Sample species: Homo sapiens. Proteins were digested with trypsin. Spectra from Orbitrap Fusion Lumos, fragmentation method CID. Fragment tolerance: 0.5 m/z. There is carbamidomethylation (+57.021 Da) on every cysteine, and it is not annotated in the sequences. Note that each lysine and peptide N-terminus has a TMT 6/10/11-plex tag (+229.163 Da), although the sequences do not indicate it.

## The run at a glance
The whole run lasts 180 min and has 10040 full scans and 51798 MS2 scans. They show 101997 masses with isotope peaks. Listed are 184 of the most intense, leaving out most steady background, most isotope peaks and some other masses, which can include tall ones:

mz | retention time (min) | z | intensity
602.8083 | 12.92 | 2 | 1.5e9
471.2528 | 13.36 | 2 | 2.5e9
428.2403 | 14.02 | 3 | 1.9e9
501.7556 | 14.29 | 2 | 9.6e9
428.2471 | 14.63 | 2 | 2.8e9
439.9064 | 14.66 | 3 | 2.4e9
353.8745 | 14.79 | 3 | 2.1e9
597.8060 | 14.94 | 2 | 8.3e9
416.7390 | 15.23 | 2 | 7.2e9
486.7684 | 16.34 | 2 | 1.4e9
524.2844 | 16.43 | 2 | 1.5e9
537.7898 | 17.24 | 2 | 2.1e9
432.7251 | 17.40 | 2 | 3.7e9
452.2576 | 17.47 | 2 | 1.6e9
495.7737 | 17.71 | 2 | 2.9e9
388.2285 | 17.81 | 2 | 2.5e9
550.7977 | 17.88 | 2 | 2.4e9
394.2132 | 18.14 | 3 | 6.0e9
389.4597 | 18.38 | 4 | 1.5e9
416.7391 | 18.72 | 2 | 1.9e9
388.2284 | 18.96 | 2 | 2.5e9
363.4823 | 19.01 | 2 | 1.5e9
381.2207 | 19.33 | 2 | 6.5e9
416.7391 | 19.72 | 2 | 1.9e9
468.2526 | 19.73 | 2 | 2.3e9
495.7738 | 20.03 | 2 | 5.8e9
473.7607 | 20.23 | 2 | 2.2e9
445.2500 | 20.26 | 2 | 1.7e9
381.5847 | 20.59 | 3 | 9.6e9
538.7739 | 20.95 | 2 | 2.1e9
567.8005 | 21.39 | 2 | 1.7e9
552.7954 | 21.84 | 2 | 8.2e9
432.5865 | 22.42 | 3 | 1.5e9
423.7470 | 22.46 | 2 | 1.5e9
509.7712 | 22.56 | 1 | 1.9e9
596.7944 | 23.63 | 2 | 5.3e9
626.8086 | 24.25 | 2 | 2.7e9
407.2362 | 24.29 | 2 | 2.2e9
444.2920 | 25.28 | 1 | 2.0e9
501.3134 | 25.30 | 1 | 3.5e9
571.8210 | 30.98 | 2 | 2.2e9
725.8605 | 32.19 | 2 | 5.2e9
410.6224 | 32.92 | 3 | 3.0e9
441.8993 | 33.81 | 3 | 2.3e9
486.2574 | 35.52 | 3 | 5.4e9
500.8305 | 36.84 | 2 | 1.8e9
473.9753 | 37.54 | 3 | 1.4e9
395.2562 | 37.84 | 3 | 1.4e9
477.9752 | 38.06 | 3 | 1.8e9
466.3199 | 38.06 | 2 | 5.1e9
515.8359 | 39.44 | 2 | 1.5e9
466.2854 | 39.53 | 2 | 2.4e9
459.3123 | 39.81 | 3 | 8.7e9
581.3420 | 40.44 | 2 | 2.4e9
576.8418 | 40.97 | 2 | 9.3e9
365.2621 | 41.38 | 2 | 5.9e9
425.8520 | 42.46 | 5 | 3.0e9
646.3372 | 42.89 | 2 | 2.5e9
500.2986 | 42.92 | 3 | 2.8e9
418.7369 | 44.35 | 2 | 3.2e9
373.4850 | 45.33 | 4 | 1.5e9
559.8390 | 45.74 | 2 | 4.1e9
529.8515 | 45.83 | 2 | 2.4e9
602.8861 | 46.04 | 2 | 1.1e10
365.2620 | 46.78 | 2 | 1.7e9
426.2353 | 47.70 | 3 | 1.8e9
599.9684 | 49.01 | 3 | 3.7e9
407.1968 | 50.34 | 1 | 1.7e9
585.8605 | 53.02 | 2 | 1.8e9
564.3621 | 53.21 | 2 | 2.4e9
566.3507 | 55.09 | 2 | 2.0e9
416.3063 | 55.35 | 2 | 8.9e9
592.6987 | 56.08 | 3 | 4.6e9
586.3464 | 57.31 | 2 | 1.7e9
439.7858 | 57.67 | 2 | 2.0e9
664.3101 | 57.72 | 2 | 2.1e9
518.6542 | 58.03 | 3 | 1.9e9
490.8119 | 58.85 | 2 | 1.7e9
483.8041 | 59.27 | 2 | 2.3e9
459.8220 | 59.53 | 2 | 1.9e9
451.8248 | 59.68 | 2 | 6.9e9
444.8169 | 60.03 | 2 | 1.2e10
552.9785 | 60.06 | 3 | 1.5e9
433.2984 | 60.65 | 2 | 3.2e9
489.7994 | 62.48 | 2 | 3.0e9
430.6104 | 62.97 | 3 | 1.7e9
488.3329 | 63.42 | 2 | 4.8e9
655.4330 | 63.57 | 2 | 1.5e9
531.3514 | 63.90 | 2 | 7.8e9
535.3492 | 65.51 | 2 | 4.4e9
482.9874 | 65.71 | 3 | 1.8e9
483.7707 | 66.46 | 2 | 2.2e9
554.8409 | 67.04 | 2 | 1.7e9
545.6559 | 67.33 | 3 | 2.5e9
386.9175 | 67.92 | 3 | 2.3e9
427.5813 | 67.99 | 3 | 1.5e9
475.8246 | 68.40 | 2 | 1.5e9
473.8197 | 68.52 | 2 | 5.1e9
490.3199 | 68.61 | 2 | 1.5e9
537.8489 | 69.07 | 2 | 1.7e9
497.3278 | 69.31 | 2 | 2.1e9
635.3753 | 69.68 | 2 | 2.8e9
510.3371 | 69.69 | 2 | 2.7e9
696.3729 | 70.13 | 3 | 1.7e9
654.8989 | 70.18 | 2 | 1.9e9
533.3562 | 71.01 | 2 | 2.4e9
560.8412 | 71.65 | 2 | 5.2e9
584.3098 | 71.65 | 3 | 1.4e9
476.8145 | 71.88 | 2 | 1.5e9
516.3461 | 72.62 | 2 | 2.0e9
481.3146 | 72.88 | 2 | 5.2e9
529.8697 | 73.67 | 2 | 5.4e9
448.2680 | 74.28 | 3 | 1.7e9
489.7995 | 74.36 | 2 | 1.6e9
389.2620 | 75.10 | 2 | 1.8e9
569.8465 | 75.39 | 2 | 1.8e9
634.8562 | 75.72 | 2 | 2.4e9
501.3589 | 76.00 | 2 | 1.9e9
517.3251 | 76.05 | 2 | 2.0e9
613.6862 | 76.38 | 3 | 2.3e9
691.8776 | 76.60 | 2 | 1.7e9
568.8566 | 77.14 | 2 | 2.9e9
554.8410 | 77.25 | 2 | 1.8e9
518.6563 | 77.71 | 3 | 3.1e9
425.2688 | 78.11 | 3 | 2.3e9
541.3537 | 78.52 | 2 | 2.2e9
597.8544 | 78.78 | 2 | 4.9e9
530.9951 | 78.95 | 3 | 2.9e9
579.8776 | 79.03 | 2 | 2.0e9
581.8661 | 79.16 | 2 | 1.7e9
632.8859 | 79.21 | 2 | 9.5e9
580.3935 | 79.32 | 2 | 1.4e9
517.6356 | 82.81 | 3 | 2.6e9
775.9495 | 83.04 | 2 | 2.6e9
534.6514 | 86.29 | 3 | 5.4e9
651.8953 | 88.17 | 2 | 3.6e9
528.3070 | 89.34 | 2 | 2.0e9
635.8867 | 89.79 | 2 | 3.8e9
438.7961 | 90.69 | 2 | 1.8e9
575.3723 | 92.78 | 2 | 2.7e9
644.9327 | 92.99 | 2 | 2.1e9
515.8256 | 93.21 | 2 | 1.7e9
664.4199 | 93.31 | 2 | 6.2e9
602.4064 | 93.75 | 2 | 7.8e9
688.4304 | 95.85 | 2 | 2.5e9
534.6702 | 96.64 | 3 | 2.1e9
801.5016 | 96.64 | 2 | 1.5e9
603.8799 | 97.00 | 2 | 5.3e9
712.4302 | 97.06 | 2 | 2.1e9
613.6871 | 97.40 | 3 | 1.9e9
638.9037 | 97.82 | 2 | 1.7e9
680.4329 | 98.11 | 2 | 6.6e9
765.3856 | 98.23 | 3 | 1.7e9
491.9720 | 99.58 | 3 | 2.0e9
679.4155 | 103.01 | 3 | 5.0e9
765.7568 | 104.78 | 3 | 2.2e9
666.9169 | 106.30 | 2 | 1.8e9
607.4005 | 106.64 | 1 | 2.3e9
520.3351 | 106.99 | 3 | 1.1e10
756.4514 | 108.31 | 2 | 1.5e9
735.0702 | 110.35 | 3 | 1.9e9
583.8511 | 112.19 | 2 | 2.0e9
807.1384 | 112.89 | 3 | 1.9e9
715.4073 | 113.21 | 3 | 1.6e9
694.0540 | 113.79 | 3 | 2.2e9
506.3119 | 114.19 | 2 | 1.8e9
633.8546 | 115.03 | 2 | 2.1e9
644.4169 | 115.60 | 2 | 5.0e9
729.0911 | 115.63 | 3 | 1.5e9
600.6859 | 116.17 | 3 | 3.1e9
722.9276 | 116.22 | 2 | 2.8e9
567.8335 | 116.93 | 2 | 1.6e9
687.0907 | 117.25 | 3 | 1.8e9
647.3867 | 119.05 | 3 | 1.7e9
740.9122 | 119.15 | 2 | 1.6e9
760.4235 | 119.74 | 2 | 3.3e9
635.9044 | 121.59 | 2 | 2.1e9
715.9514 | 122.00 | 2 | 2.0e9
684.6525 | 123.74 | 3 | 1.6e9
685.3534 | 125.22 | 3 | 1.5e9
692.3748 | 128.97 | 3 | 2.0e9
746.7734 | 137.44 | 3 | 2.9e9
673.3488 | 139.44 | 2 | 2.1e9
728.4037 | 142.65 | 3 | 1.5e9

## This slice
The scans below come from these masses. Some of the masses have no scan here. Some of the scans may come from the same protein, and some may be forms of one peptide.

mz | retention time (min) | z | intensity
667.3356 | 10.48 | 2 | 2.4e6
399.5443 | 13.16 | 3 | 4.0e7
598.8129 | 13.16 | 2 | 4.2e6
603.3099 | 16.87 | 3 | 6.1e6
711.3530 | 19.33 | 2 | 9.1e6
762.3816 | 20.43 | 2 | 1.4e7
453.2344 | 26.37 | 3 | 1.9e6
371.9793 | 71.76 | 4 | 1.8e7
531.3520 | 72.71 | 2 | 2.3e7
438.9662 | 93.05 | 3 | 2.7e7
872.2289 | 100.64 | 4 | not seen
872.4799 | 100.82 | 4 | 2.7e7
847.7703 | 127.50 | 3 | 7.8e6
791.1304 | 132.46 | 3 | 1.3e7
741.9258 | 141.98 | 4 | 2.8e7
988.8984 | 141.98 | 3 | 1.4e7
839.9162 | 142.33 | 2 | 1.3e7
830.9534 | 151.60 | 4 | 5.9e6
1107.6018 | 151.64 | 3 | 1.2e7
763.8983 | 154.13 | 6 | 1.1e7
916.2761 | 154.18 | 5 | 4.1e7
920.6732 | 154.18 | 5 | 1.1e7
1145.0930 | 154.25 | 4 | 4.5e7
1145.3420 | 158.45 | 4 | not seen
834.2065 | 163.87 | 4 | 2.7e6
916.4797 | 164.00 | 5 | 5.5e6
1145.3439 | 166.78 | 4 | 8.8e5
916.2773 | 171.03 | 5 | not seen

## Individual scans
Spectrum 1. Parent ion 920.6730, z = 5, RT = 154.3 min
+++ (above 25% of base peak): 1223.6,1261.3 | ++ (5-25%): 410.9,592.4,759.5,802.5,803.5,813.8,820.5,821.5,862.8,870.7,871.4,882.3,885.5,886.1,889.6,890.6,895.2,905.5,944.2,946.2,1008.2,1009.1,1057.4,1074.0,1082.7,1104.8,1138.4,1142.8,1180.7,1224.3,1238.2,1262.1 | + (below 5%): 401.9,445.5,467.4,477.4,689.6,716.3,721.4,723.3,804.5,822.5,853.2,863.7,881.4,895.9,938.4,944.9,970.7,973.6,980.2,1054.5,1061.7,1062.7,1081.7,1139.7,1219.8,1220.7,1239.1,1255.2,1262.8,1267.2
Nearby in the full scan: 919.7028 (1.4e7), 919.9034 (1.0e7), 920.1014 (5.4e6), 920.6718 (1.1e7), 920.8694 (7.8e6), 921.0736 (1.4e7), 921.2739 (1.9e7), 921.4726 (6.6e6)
What each peak is: y2 477.4, y3 592.4, y4 723.3, y5 820.5, y5 2+ 410.9, y13 2+ 870.7, y16 2+ 1008.2, y17 2+ 1081.7, b5 689.6, b6 802.5, b7 889.6, y8-NH3 1180.7, y5 iso1 821.5, b7 iso1 890.6
Sequences that fit:
  VFVGGLSPDTSEEQIKEYFGAFGEIENIELPMDTK + a sodium ion in place of a proton (+21.982 Da) (site open): 40%
From: Heterogeneous nuclear ribonucleoprotein D-like (HNRNPDL, O14979), if the peptide is right

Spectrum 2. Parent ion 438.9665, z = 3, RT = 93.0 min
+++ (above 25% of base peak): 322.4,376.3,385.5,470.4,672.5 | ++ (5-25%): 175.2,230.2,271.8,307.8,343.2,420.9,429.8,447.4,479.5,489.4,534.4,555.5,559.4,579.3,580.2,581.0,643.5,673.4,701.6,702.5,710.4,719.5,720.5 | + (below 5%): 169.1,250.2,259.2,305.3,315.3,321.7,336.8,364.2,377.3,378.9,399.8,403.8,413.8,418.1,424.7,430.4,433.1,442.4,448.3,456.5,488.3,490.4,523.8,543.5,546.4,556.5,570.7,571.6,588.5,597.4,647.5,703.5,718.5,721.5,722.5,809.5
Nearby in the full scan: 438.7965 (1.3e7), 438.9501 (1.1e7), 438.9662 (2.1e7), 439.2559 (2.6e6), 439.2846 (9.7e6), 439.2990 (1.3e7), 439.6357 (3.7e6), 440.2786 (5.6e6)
What each peak is: y1 376.3, y2 489.4, y3 588.5, y4 701.6, b1 343.2, b3 2+ 307.8, b6 2+ 470.4, a1 315.3, y1 iso1 377.3, y2 iso1 490.4
Sequences that fit:
  LRDLVLK: 95%
From: Integrator complex subunit 9 (INTS9, Q9NV88)

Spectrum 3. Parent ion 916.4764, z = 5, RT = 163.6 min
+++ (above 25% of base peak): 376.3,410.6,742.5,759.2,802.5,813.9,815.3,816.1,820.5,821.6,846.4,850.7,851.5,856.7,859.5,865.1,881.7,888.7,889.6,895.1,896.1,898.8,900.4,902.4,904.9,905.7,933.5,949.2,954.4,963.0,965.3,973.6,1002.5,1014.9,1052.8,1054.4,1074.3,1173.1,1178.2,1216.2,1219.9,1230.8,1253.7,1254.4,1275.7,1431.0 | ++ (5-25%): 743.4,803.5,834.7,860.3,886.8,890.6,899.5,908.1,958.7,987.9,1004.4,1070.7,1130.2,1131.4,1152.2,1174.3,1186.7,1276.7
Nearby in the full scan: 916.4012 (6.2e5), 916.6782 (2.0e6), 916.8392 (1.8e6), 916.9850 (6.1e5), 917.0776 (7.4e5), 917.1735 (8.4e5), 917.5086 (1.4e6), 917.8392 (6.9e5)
What each peak is: y1 376.3, y5 820.5, y6 933.5, y13 2+ 859.5, y17 2+ 1070.7, y18 2+ 1152.2, b6 802.5, b7 889.6, b18 2+ 1219.9, b22 2+ 1431.0, a8 958.7, b6 iso1 803.5, y5 iso1 821.6, b7 iso1 890.6
Sequences that fit:
  VFVGGLSPDTSEEQIKEYFGAFGEIENIELPMDTK via the M+1 peak: 85%
From: Heterogeneous nuclear ribonucleoprotein D-like (HNRNPDL, O14979)

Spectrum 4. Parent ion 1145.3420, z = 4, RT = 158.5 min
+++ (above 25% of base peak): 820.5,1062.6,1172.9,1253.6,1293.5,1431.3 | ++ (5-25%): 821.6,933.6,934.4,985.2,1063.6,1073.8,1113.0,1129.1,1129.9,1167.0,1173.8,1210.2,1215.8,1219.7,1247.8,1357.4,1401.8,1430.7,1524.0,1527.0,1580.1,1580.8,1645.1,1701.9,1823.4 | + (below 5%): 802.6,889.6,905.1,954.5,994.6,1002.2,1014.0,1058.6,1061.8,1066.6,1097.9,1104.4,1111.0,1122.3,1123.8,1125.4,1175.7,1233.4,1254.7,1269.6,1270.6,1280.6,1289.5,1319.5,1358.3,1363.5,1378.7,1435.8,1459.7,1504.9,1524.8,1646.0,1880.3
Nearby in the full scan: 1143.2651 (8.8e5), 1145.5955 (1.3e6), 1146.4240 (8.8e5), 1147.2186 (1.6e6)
What each peak is: y5 820.5, y6 933.6, y7 1062.6, y8 1175.7, b6 802.6, b7 889.6, b16 2+ 1073.8, b18 2+ 1219.7, b19 2+ 1293.5, b21 2+ 1357.4, b22 2+ 1430.7, b24 2+ 1524.0, b27 2+ 1701.9, y29-H2O 3+ or b30 3+ 1253.6, y24 2+ or b26 2+ 1645.1, y5 iso1 821.6, y6 iso1 934.4, y7 iso1 1063.6
Sequences that fit:
  VFVGGLSPDTSEEQIKEYFGAFGEIENIELPMDTK via the M+1 peak: 35%
  VFVGGLSPDTSEEQIKEYFGAFGEIEN[+0.9840]IELPMDTK: 25%
  VFVGGLSPDTSEEQ[+0.9840]IKEYFGAFGEIENIELPMDTK: 20%
From: Heterogeneous nuclear ribonucleoprotein D-like (HNRNPDL, O14979), if the peptide is right

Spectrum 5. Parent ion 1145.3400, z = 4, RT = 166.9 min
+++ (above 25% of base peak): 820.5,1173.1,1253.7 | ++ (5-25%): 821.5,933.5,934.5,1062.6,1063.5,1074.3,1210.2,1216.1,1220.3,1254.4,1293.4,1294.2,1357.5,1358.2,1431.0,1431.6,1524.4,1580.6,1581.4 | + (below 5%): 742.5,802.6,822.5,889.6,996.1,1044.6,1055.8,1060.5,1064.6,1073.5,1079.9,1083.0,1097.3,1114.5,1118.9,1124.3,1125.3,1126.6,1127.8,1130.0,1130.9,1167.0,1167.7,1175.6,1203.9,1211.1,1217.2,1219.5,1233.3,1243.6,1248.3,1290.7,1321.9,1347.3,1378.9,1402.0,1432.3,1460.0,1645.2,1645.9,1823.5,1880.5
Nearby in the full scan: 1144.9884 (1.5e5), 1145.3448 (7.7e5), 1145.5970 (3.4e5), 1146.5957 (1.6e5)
What each peak is: y5 820.5, y6 933.5, y7 1062.6, y8 1175.6, y9 1290.7, b6 802.6, b7 889.6, b19 2+ 1293.4, b20 2+ 1321.9, b21 2+ 1357.5, b22 2+ 1431.0, b28 3+ 1173.1, b29 2+ 1823.5, y7-H2O 1044.6, y5 iso1 821.5, y6 iso1 934.5, y7 iso1 1063.5
Sequences that fit:
  VFVGGLSPDTSEEQIKEYFGAFGEIEN[+0.9840]IELPMDTK: 50%
  VFVGGLSPDTSEEQ[+0.9840]IKEYFGAFGEIENIELPMDTK: 15%
From: Heterogeneous nuclear ribonucleoprotein D-like (HNRNPDL, O14979), if the peptide is right

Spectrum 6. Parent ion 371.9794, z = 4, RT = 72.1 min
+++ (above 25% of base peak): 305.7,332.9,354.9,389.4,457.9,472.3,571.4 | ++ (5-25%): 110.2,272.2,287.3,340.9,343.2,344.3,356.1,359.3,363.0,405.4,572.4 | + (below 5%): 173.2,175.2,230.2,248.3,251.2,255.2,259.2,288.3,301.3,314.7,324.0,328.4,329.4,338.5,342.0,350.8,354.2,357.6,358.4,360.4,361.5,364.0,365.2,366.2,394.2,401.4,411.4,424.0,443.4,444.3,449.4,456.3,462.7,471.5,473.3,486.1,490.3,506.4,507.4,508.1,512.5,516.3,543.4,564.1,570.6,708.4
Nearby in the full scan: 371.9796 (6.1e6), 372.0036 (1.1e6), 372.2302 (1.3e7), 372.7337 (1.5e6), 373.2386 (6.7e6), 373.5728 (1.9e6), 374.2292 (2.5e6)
What each peak is: y1 175.2, y3 359.3, y4 472.3, y7 2+ 365.2, b1 343.2, a2 443.4, y3 iso1 360.4, y4 iso1 473.3
Sequences that fit:
  LQAVDSGLIALR: 95%
From: Structural maintenance of chromosomes protein 5 (SMC5, Q8IY18)

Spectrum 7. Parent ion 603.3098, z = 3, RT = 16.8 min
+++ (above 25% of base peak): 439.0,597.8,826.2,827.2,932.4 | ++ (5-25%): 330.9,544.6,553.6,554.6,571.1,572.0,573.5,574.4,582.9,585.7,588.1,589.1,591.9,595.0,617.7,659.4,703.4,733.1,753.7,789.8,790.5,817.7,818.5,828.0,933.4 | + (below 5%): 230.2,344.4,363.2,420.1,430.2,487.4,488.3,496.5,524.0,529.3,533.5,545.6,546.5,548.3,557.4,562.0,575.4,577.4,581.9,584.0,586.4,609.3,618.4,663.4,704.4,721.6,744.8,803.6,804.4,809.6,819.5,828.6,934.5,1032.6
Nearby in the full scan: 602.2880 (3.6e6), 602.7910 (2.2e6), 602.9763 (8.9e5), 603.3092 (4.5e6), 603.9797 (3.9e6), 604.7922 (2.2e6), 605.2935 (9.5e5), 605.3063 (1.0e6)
What each peak is: y3 2+ 330.9, y5 2+ 439.0, y6 2+ 496.5, y7 2+ 553.6, y10 2+ 733.1, b1 344.4, b3 574.4, b4 703.4, b6 932.4, b10 2+ 817.7, y7-H2O 2+ 544.6, b3-NH3 557.4, b3 iso1 575.4, b4 iso1 704.4, b6 iso1 933.4
Sequences that fit:
  NTEENDSEKQR: 99%
From: Biorientation of chromosomes in cell division protein 1-like 1 (BOD1L1, Q8NFC6)

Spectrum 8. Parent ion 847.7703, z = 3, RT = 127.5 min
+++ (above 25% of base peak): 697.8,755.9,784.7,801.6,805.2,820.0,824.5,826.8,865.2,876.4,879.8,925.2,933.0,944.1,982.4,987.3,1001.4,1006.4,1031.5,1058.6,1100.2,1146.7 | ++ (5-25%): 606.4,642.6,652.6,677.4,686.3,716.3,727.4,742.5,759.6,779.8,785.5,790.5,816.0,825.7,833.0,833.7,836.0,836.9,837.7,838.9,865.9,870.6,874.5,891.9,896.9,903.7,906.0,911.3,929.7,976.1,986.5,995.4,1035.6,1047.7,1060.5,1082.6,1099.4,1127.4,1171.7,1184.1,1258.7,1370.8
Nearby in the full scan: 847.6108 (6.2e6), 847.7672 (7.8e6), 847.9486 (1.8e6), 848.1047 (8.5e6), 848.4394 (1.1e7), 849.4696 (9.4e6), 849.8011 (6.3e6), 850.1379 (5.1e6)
What each peak is: y6 606.4, y7 677.4, y8 790.5, y9 903.7, y11 1031.5, y12 1146.7, y13 2+ 642.6, y14 1370.8, y14 2+ 686.3, y15 2+ 742.5, y17 2+ 865.2, y21 2+ 1100.2, b4 652.6, b7 1058.6, b8 1171.7, b9 1258.7, b11 2+ 755.9, b12 2+ 784.7, b13 2+ 820.0, b14 2+ 876.4, b15 2+ 933.0, b18 2+ 1047.7, b21 2+ 1184.1
Sequences that fit:
  LPVICMDISHDGALIATGSADR: 99%
From: WD repeat-containing protein 3 (WDR3, Q9UNX4)

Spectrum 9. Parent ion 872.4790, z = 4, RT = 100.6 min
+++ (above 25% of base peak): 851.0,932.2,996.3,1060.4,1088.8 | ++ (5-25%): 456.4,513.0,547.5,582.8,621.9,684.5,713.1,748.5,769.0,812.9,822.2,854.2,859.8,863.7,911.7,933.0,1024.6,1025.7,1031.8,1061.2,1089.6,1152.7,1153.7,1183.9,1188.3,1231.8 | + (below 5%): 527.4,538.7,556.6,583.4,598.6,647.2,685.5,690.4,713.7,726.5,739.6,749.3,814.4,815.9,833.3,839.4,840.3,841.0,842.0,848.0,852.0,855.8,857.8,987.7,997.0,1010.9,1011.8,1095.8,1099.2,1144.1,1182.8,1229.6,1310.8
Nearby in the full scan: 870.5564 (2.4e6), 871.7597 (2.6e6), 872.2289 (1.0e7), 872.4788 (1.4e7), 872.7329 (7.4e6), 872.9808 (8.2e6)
What each peak is: y18 2+ 932.2, y19 2+ 996.3, y20 2+ 1031.8, y21 2+ 1060.4, y22 2+ 1088.8, y23 2+ 1152.7, y24 2+ 1188.3, y25 2+ 1231.8, b2 456.4, b3 527.4, b4 598.6, b5 726.5, b7 911.7, b8 1024.6, b8 2+ 513.0, b10 1182.8, b11 1310.8, b12 2+ 684.5, b14 2+ 748.5, b8 iso1 1025.7
Sequences that fit:
  ILAAQGQLSAQGGAQPSVEAPAAPRPTATQLTR via the M+1 peak: 85%
From: Mitochondrial glutamate carrier 1 (SLC25A22, Q9H936)

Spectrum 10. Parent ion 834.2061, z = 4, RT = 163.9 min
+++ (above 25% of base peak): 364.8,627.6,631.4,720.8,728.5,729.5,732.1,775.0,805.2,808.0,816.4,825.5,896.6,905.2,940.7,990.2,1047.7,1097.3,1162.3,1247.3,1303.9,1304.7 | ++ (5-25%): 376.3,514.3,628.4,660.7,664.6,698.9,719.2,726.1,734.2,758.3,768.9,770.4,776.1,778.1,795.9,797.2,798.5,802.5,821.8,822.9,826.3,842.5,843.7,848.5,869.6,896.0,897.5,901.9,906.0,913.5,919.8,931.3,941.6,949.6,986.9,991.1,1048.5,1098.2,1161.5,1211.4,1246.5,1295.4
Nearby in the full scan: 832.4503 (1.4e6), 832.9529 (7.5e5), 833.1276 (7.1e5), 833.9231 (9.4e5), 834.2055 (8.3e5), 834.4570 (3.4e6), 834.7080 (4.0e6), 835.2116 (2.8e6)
What each peak is: y1 376.3, y4 631.4, y5 728.5, y5 2+ 364.8, y6 842.5, y7 913.5, b13 2+ 805.2, b14 2+ 848.5, b15 2+ 905.2, b16 2+ 940.7, b17 2+ 990.2, b18 2+ 1047.7, b19 2+ 1097.3, b20 2+ 1161.5, b21 2+ 1211.4, b22 2+ 1246.5, b23 2+ 1303.9, a3 514.3, y5 iso1 729.5, y6 iso1 843.7
Sequences that fit:
  LAQAMETALAHLESLAVDVEVANPPASK: 99%
From: E3 ubiquitin-protein ligase Praja-2 (PJA2, O43164) (or a close relative)

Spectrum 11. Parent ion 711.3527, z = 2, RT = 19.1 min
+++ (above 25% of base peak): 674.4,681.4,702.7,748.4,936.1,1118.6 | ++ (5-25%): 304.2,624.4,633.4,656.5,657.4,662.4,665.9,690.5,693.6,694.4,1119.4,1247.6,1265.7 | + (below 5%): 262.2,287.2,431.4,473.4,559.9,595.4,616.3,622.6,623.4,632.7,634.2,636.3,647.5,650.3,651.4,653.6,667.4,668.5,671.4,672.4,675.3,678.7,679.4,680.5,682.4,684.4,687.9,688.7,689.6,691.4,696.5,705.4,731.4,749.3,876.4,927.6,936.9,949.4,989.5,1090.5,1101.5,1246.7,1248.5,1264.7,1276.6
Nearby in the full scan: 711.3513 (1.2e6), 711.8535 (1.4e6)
What each peak is: y2 304.2, y5 674.4, y7 949.4, b2 473.4, b3 633.4, b4 748.4, b5 876.4, b6 989.5, b7 1118.6, b8 1247.6, b8 2+ 624.4, y5-H2O 656.5, b4-NH3 731.4, prec-H2O 2+ 702.7, b3 iso1 634.2, y5 iso1 675.3, b4 iso1 749.3, b7 iso1 1119.4, b8 iso1 1248.5
Sequences that fit:
  SRCDQLEER: 99%
From: LINE-1 retrotransposable element ORF1 protein (L1RE1, Q9UN81)

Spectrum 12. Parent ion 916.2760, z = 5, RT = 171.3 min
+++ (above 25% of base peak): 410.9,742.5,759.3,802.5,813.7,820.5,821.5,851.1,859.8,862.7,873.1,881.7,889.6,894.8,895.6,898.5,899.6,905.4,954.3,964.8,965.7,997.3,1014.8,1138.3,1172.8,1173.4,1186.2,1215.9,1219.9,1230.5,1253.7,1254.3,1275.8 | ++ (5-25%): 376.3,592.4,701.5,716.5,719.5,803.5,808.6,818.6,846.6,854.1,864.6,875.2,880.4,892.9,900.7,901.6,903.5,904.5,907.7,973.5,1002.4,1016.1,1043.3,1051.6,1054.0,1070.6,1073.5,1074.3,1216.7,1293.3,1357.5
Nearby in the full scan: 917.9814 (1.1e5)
What each peak is: y1 376.3, y3 592.4, y5 820.5, y5 2+ 410.9, y13 2+ 859.8, y16 2+ 997.3, y17 2+ 1070.6, y28 3+ 1230.5, b6 802.5, b7 889.6, b17 2+ 1138.3, b18 2+ 1219.9, b19 2+ 1293.3, b21 2+ 1357.5, b6 iso1 803.5, y5 iso1 821.5
Sequences that fit:
  VFVGGLSPDTSEEQIKEYFGAFGEIENIELPMDTK: 90%
From: Heterogeneous nuclear ribonucleoprotein D-like (HNRNPDL, O14979)

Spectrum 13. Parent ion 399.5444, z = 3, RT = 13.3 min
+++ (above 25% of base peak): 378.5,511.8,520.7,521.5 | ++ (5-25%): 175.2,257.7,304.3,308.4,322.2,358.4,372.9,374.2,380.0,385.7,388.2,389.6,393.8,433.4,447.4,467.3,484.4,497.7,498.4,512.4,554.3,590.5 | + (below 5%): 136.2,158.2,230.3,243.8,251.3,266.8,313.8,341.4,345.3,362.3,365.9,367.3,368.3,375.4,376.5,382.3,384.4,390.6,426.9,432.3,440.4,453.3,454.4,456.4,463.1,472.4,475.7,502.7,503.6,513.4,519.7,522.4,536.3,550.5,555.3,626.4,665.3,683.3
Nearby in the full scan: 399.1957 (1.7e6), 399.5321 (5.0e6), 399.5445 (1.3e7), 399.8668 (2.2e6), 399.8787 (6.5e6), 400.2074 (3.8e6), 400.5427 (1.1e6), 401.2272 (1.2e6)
What each peak is: y1 175.2, y2 304.3, y3 467.3, y4 554.3, y5 683.3, b1 358.4, b5 2+ 447.4, b6 2+ 511.8, b3-NH3 626.4, prec-H2O 3+ 393.8, Y immonium 136.2, y4 iso1 555.3
Sequences that fit:
  QRESYER: 99%
From: Small ribosomal subunit protein bS21m (MRPS21, P82921)

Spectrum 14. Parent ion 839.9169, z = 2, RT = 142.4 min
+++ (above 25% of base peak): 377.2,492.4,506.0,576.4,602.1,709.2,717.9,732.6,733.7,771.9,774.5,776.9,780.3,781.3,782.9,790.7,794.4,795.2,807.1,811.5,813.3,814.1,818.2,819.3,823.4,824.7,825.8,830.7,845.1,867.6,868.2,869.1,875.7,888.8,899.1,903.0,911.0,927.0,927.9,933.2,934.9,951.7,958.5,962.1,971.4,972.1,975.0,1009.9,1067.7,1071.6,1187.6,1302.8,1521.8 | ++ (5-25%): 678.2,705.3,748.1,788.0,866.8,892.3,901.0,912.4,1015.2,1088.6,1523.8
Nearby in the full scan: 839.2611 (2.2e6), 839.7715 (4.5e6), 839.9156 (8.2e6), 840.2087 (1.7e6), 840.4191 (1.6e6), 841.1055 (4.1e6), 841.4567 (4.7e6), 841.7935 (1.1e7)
What each peak is: y6 868.2, y9 1187.6, y10 1302.8, b1 377.2, b2 492.4, b5 811.5, b6 958.5, b7 1071.6, prec-H2O 2+ 830.7
Sequences that fit:
  FDTAFFLCCLR: 99%
From: Acyl-coenzyme A diphosphatase NUDT19 (NUDT19, A8MXV4)

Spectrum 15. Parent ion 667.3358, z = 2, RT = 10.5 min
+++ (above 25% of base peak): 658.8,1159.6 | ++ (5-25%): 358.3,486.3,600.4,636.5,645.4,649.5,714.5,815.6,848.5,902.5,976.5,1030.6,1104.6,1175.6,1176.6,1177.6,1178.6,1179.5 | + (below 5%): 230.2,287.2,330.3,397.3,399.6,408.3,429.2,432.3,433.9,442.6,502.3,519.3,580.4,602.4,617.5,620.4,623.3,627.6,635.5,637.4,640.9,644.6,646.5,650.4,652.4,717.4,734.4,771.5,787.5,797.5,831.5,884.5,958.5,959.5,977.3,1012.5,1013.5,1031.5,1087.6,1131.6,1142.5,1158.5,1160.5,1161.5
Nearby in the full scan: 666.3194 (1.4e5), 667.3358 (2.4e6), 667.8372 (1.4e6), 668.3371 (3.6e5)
What each peak is: y3 432.3, y4 519.3, y5 620.4, y6 734.4, y7 848.5, y8 976.5, b1 358.3, b2 486.3, b3 600.4, b4 714.5, b5 815.6, b6 902.5, b7 1030.6, b8 1159.6, y4-NH3 502.3, y5-H2O 602.4, y7-NH3 831.5, y8-H2O 958.5, y8-NH3 959.5, b6-H2O 884.5, b8-NH3 1142.5, a1 330.3, a8 1131.6, prec-H2O 2+ 658.8, y8 iso1 977.3, b7 iso1 1031.5, b8 iso1 1160.5
Sequences that fit:
  QQNNTSQER: 99%
From: E3 ubiquitin-protein ligase Praja-2 (PJA2, O43164)

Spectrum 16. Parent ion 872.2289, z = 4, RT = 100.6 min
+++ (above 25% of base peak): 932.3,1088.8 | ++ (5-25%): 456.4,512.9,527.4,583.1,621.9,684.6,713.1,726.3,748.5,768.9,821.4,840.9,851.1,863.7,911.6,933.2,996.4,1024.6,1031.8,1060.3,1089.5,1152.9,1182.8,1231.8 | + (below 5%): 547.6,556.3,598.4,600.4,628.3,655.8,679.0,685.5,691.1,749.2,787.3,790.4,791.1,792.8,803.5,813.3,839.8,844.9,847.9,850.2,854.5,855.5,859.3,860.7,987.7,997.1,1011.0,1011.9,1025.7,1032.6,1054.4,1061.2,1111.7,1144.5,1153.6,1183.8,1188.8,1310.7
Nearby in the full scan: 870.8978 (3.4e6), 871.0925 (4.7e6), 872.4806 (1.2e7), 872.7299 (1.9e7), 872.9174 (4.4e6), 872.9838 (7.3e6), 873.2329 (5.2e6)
What each peak is: y18 2+ 932.3, y19 2+ 996.4, y20 2+ 1031.8, y21 2+ 1060.3, y22 2+ 1088.8, y23 2+ 1152.9, y23 3+ 768.9, y25 2+ 1231.8, b2 456.4, b3 527.4, b4 598.4, b7 911.6, b8 1024.6, b8 2+ 512.9, b9 1111.7, b10 1182.8, b12 2+ 684.6, b13 2+ 713.1, b14 2+ 748.5, y5-H2O 600.4, b10 iso1 1183.8
Sequences that fit:
  ILAAQGQLSAQGGAQPSVEAPAAPRPTATQLTR: 90%
From: Mitochondrial glutamate carrier 1 (SLC25A22, Q9H936)

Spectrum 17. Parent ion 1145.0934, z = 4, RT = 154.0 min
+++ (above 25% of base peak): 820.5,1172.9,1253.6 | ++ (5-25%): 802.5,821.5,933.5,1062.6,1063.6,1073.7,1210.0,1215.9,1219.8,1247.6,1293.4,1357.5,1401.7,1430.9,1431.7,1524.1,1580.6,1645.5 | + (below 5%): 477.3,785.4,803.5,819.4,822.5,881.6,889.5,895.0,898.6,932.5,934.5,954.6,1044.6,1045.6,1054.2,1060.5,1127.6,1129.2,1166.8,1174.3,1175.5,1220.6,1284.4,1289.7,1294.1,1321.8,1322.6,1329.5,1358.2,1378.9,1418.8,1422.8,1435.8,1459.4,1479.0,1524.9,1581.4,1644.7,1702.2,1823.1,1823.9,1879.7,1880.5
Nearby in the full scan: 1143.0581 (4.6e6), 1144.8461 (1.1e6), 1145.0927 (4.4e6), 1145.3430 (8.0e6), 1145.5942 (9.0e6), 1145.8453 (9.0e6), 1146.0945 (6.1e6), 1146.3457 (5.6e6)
The same neutral mass as scan 12, at another charge, but 17 min earlier. The peaks in common include scan 12's b7, b18 2+, b19 2+, b21 2+ and y5.
What each peak is: y2 477.3, y5 820.5, y6 933.5, y7 1062.6, b7 889.5, b18 2+ 1219.8, b19 2+ 1293.4, b20 2+ 1321.8, b21 2+ 1357.5, b22 2+ 1430.9, b23 2+ 1459.4, b24 2+ 1524.1, b27 2+ 1702.2, b28 3+ 1172.9, b29 2+ 1823.1, y7-NH3 1045.6, b17-H2O 2+ 1129.2, y29-H2O 3+ or b30 3+ 1253.6, y10-NH3 or b12-NH3 1401.7, y5 iso1 821.5, y6 iso1 934.5, y7 iso1 1063.6
Sequences that fit:
  VFVGGLSPDTSEEQIKEYFGAFGEIENIELPMDTK: 99%
From: Heterogeneous nuclear ribonucleoprotein D-like (HNRNPDL, O14979)

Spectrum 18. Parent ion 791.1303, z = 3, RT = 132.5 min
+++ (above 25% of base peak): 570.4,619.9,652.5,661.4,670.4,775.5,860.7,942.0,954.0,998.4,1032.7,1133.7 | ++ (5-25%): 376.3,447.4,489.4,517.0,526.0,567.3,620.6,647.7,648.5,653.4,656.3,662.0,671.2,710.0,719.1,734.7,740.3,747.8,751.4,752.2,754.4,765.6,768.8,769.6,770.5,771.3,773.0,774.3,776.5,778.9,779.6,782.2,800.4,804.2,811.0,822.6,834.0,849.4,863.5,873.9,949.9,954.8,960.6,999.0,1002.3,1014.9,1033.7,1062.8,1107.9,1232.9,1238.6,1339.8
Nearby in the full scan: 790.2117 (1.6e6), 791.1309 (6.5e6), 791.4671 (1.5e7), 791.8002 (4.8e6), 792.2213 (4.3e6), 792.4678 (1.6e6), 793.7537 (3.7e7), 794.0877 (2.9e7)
What each peak is: y1 376.3, y2 489.4, y3 652.5, y4 765.6, y5 822.6, y7 1032.7, y7 2+ 517.0, y8 1133.7, y8 2+ 567.3, y9 1232.9, b8 2+ 570.4, b9 1238.6, b9 2+ 619.9, b10 1339.8, b10 2+ 670.4, b11 2+ 719.1, b12 2+ 775.5, b13 2+ 804.2, b14 2+ 860.7, b15 2+ 942.0, b16 2+ 998.4, b11-H2O 2+ 710.0, y16 3+ or b10-H2O 2+ 661.4, y3 iso1 653.4, y7 iso1 1033.7
Sequences that fit:
  CLHVVTEAVTPLGIYLK: 99%
From: N-terminal kinase-like protein (SCYL1, Q96KG9)

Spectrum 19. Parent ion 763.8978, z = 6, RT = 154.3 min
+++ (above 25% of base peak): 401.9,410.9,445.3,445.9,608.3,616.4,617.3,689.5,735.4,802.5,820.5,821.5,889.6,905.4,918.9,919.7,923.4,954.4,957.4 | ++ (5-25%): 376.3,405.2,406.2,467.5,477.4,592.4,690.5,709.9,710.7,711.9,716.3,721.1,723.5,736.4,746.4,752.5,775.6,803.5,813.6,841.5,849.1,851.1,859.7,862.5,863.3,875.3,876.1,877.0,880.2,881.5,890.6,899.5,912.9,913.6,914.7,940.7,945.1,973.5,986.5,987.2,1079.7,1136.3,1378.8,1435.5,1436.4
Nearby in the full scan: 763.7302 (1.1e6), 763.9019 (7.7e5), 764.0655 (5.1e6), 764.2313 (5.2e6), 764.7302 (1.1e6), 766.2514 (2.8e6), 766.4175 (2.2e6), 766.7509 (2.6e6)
What each peak is: y1 376.3, y2 477.4, y3 592.4, y4 723.5, y5 820.5, y5 2+ 410.9, y6 2+ 467.5, y13 2+ 859.7, b5 689.5, b6 802.5, b6 2+ 401.9, b7 889.6, b8 986.5, y10 2+ or b12 2+ 709.9, b5 iso1 690.5, b6 iso1 803.5, y5 iso1 821.5, b7 iso1 890.6
Sequences that fit:
  VFVGGLSPDTSEEQIKEYFGAFGEIENIELPMDTK via the M+1 peak: 80%
  VFVGGLSPDTSEEQIKEYFGAFGEIEN[+0.9840]IELPMDTK: 5%
From: Heterogeneous nuclear ribonucleoprotein D-like (HNRNPDL, O14979)

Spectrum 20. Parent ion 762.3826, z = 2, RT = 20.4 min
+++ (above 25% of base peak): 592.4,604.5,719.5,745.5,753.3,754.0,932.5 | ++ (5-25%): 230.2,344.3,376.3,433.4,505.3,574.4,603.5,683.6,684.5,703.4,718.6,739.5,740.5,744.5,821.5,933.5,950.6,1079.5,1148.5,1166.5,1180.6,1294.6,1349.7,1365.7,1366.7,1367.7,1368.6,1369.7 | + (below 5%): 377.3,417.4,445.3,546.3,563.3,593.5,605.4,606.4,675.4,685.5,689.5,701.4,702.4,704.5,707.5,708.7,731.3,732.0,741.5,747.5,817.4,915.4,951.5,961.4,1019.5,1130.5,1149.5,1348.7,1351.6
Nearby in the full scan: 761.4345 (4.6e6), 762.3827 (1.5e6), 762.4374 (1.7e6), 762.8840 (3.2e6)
Against scan 7, this peptide measures about 284.16 Da lighter. Recurring here: scan 7's b1, b3, b4 and b6.
What each peak is: y1 376.3, y2 505.3, y3 592.4, y4 707.5, y5 821.5, y6 950.6, y7 1079.5, y8 1180.6, b1 344.3, b2 445.3, b3 574.4, b4 703.4, b5 817.4, b6 932.5, b7 1019.5, b8 1148.5, y4-H2O 689.5, b6-NH3 915.4, b8-H2O 1130.5, a2 417.4, a3 546.3, a4 675.4, prec-H2O 2+ 753.3, y1 iso1 377.3, y3 iso1 593.5, b4 iso1 704.5, y6 iso1 951.5, b8 iso1 1149.5
Sequences that fit:
  NTEENDSEK: 99%
From: Biorientation of chromosomes in cell division protein 1-like 1 (BOD1L1, Q8NFC6)

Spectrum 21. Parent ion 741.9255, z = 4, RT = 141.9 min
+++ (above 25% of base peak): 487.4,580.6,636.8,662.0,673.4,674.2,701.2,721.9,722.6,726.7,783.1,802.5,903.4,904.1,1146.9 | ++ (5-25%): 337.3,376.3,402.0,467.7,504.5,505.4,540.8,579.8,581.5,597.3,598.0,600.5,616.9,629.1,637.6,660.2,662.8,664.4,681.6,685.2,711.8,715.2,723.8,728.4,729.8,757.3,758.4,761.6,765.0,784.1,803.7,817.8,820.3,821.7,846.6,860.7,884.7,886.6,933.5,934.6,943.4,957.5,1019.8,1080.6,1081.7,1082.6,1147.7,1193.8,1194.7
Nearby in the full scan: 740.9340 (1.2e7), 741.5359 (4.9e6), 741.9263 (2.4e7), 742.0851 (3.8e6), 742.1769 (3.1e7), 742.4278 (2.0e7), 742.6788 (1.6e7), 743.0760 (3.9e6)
What each peak is: y1 376.3, y2 505.4, y4 673.4, y4 2+ 337.3, y5 802.5, y6 2+ 580.6, y8 2+ 701.2, y11 2+ 886.6, y12 2+ 943.4, b5 820.3, b6 933.5, b7 1080.6, b8 1193.8, b9 2+ 662.0, b10 2+ 726.7, b11 2+ 783.1, b13 2+ 903.4, b15 2+ 1146.9, y4 iso1 674.2, y5 iso1 803.7
Sequences that fit:
  FVETNLFLEEIQIKEPAEK: 99%
From: N-terminal kinase-like protein (SCYL1, Q96KG9)

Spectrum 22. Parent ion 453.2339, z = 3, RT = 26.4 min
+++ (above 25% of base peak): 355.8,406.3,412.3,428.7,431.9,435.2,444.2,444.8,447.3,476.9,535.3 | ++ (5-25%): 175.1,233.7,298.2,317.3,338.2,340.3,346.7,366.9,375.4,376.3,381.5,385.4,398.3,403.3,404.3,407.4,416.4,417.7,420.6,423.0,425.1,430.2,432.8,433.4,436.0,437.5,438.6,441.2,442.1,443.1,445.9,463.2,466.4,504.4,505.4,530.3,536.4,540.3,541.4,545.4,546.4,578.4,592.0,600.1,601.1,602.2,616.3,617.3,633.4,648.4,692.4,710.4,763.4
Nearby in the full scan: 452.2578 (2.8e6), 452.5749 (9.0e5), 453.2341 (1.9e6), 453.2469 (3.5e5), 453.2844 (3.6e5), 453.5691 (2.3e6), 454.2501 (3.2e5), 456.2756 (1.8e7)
What each peak is: y1 175.1, y4 406.3, y5 535.3, y6 648.4, y7 763.4, b2 466.4, b2 2+ 233.7, b3 2+ 298.2, b4 710.4, b4 2+ 355.8, b5 2+ 412.3, b6 2+ 476.9, b4-H2O 692.4, y4 iso1 407.4, y5 iso1 536.4
Sequences that fit:
  VHEDLEGSSR: 99%
From: Ubiquitin carboxyl-terminal hydrolase 43 (USP43, Q70EL4)

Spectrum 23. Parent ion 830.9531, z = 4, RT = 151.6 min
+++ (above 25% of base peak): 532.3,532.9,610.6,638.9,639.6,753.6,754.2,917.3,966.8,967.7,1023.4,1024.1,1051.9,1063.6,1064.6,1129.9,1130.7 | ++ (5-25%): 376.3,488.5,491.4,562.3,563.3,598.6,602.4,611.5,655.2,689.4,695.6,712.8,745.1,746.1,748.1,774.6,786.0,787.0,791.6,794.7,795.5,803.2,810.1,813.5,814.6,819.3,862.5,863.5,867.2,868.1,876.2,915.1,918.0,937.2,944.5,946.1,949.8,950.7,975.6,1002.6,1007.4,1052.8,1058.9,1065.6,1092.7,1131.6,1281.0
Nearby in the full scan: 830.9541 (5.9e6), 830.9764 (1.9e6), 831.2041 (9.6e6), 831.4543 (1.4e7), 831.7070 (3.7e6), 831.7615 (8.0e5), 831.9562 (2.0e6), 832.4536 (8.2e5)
What each peak is: y1 376.3, y2 491.4, y3 562.3, y8 1063.6, y8 2+ 532.3, y9 2+ 610.6, y10 2+ 638.9, y11 2+ 695.6, y12 2+ 745.1, y13 2+ 794.7, y14 2+ 876.2, y15 2+ 949.8, y16 2+ 1007.4, b6 862.5, b7 975.6, b14 2+ 917.3, b16 2+ 1023.4, b17 2+ 1051.9, b18 2+ 1129.9, b15 2+ or y7 966.8, y3 iso1 563.3, y8 iso1 1064.6
Sequences that fit:
  YDPSIGIYGLDFYVVLGRPGFSIADK: 99%
From: Large ribosomal subunit protein uL5 (RPL11, P62913)

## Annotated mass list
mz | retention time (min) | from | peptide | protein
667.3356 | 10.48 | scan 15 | QQNNTSQER | PJA2
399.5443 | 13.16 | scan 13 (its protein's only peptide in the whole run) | QRESYER | MRPS21 (rests on one peptide)
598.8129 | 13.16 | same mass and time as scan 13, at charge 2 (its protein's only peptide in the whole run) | QRESYER | MRPS21 (rests on one peptide)
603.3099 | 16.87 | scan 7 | NTEENDSEKQR | BOD1L1
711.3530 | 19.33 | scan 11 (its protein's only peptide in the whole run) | SRCDQLEER | L1RE1 (rests on one peptide)
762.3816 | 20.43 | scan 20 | NTEENDSEK | BOD1L1
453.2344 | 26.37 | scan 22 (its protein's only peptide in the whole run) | VHEDLEGSSR | USP43 (rests on one peptide)
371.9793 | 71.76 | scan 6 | LQAVDSGLIALR | SMC5
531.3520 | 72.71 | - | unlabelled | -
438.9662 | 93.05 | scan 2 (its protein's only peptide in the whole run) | LRDLVLK | INTS9 (rests on one peptide)
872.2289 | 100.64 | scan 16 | ILAAQGQLSAQGGAQPSVEAPAAPRPTATQLTR | SLC25A22
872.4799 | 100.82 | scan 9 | ILAAQGQLSAQGGAQPSVEAPAAPRPTATQLTR via the M+1 peak | SLC25A22
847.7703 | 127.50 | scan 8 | LPVICMDISHDGALIATGSADR | WDR3
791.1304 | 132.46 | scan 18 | CLHVVTEAVTPLGIYLK | SCYL1
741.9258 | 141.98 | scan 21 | FVETNLFLEEIQIKEPAEK | SCYL1
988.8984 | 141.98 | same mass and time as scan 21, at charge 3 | FVETNLFLEEIQIKEPAEK | SCYL1
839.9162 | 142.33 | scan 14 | FDTAFFLCCLR | NUDT19
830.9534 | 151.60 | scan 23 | YDPSIGIYGLDFYVVLGRPGFSIADK | RPL11
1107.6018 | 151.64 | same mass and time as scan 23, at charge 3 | YDPSIGIYGLDFYVVLGRPGFSIADK | RPL11
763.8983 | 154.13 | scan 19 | VFVGGLSPDTSEEQIKEYFGAFGEIENIELPMDTK via the M+1 peak (modification uncertain) | HNRNPDL
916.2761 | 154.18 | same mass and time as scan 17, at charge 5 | VFVGGLSPDTSEEQIKEYFGAFGEIENIELPMDTK | HNRNPDL
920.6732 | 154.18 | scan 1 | VFVGGLSPDTSEEQIKEYFGAFGEIENIELPMDTK, carrying a sodium ion in place of a proton (+21.982 Da) at an undetermined site (only a guess) | HNRNPDL, if the peptide is right
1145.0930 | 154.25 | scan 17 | VFVGGLSPDTSEEQIKEYFGAFGEIENIELPMDTK | HNRNPDL
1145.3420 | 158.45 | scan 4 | VFVGGLSPDTSEEQIKEYFGAFGEIENIELPMDTK via the M+1 peak (only a guess) | HNRNPDL, if the peptide is right
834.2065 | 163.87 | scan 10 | LAQAMETALAHLESLAVDVEVANPPASK | PJA2 (or a close relative)
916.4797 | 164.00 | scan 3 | VFVGGLSPDTSEEQIKEYFGAFGEIENIELPMDTK via the M+1 peak | HNRNPDL
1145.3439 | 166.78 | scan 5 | VFVGGLSPDTSEEQIKEYFGAFGEIEN[+0.9840]IELPMDTK (uncertain) | HNRNPDL, if the peptide is right
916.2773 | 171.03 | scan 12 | VFVGGLSPDTSEEQIKEYFGAFGEIENIELPMDTK | HNRNPDL

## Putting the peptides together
- Scans 7 and 20: 2 peptides of Biorientation of chromosomes in cell division protein 1-like 1 (BOD1L1, Q8NFC6). These scans cover residues 946-956 of its 3051 residues.
- Scans 10 and 15: 2 peptides of E3 ubiquitin-protein ligase Praja-2 (PJA2, O43164). These scans cover residues 269-277 and 583-610 of its 708 residues. 1 of the peptides could also come from a close relative.
- Scans 18 and 21: 2 peptides of N-terminal kinase-like protein (SCYL1, Q96KG9). These scans cover residues 88-104 and 272-290 of its 808 residues.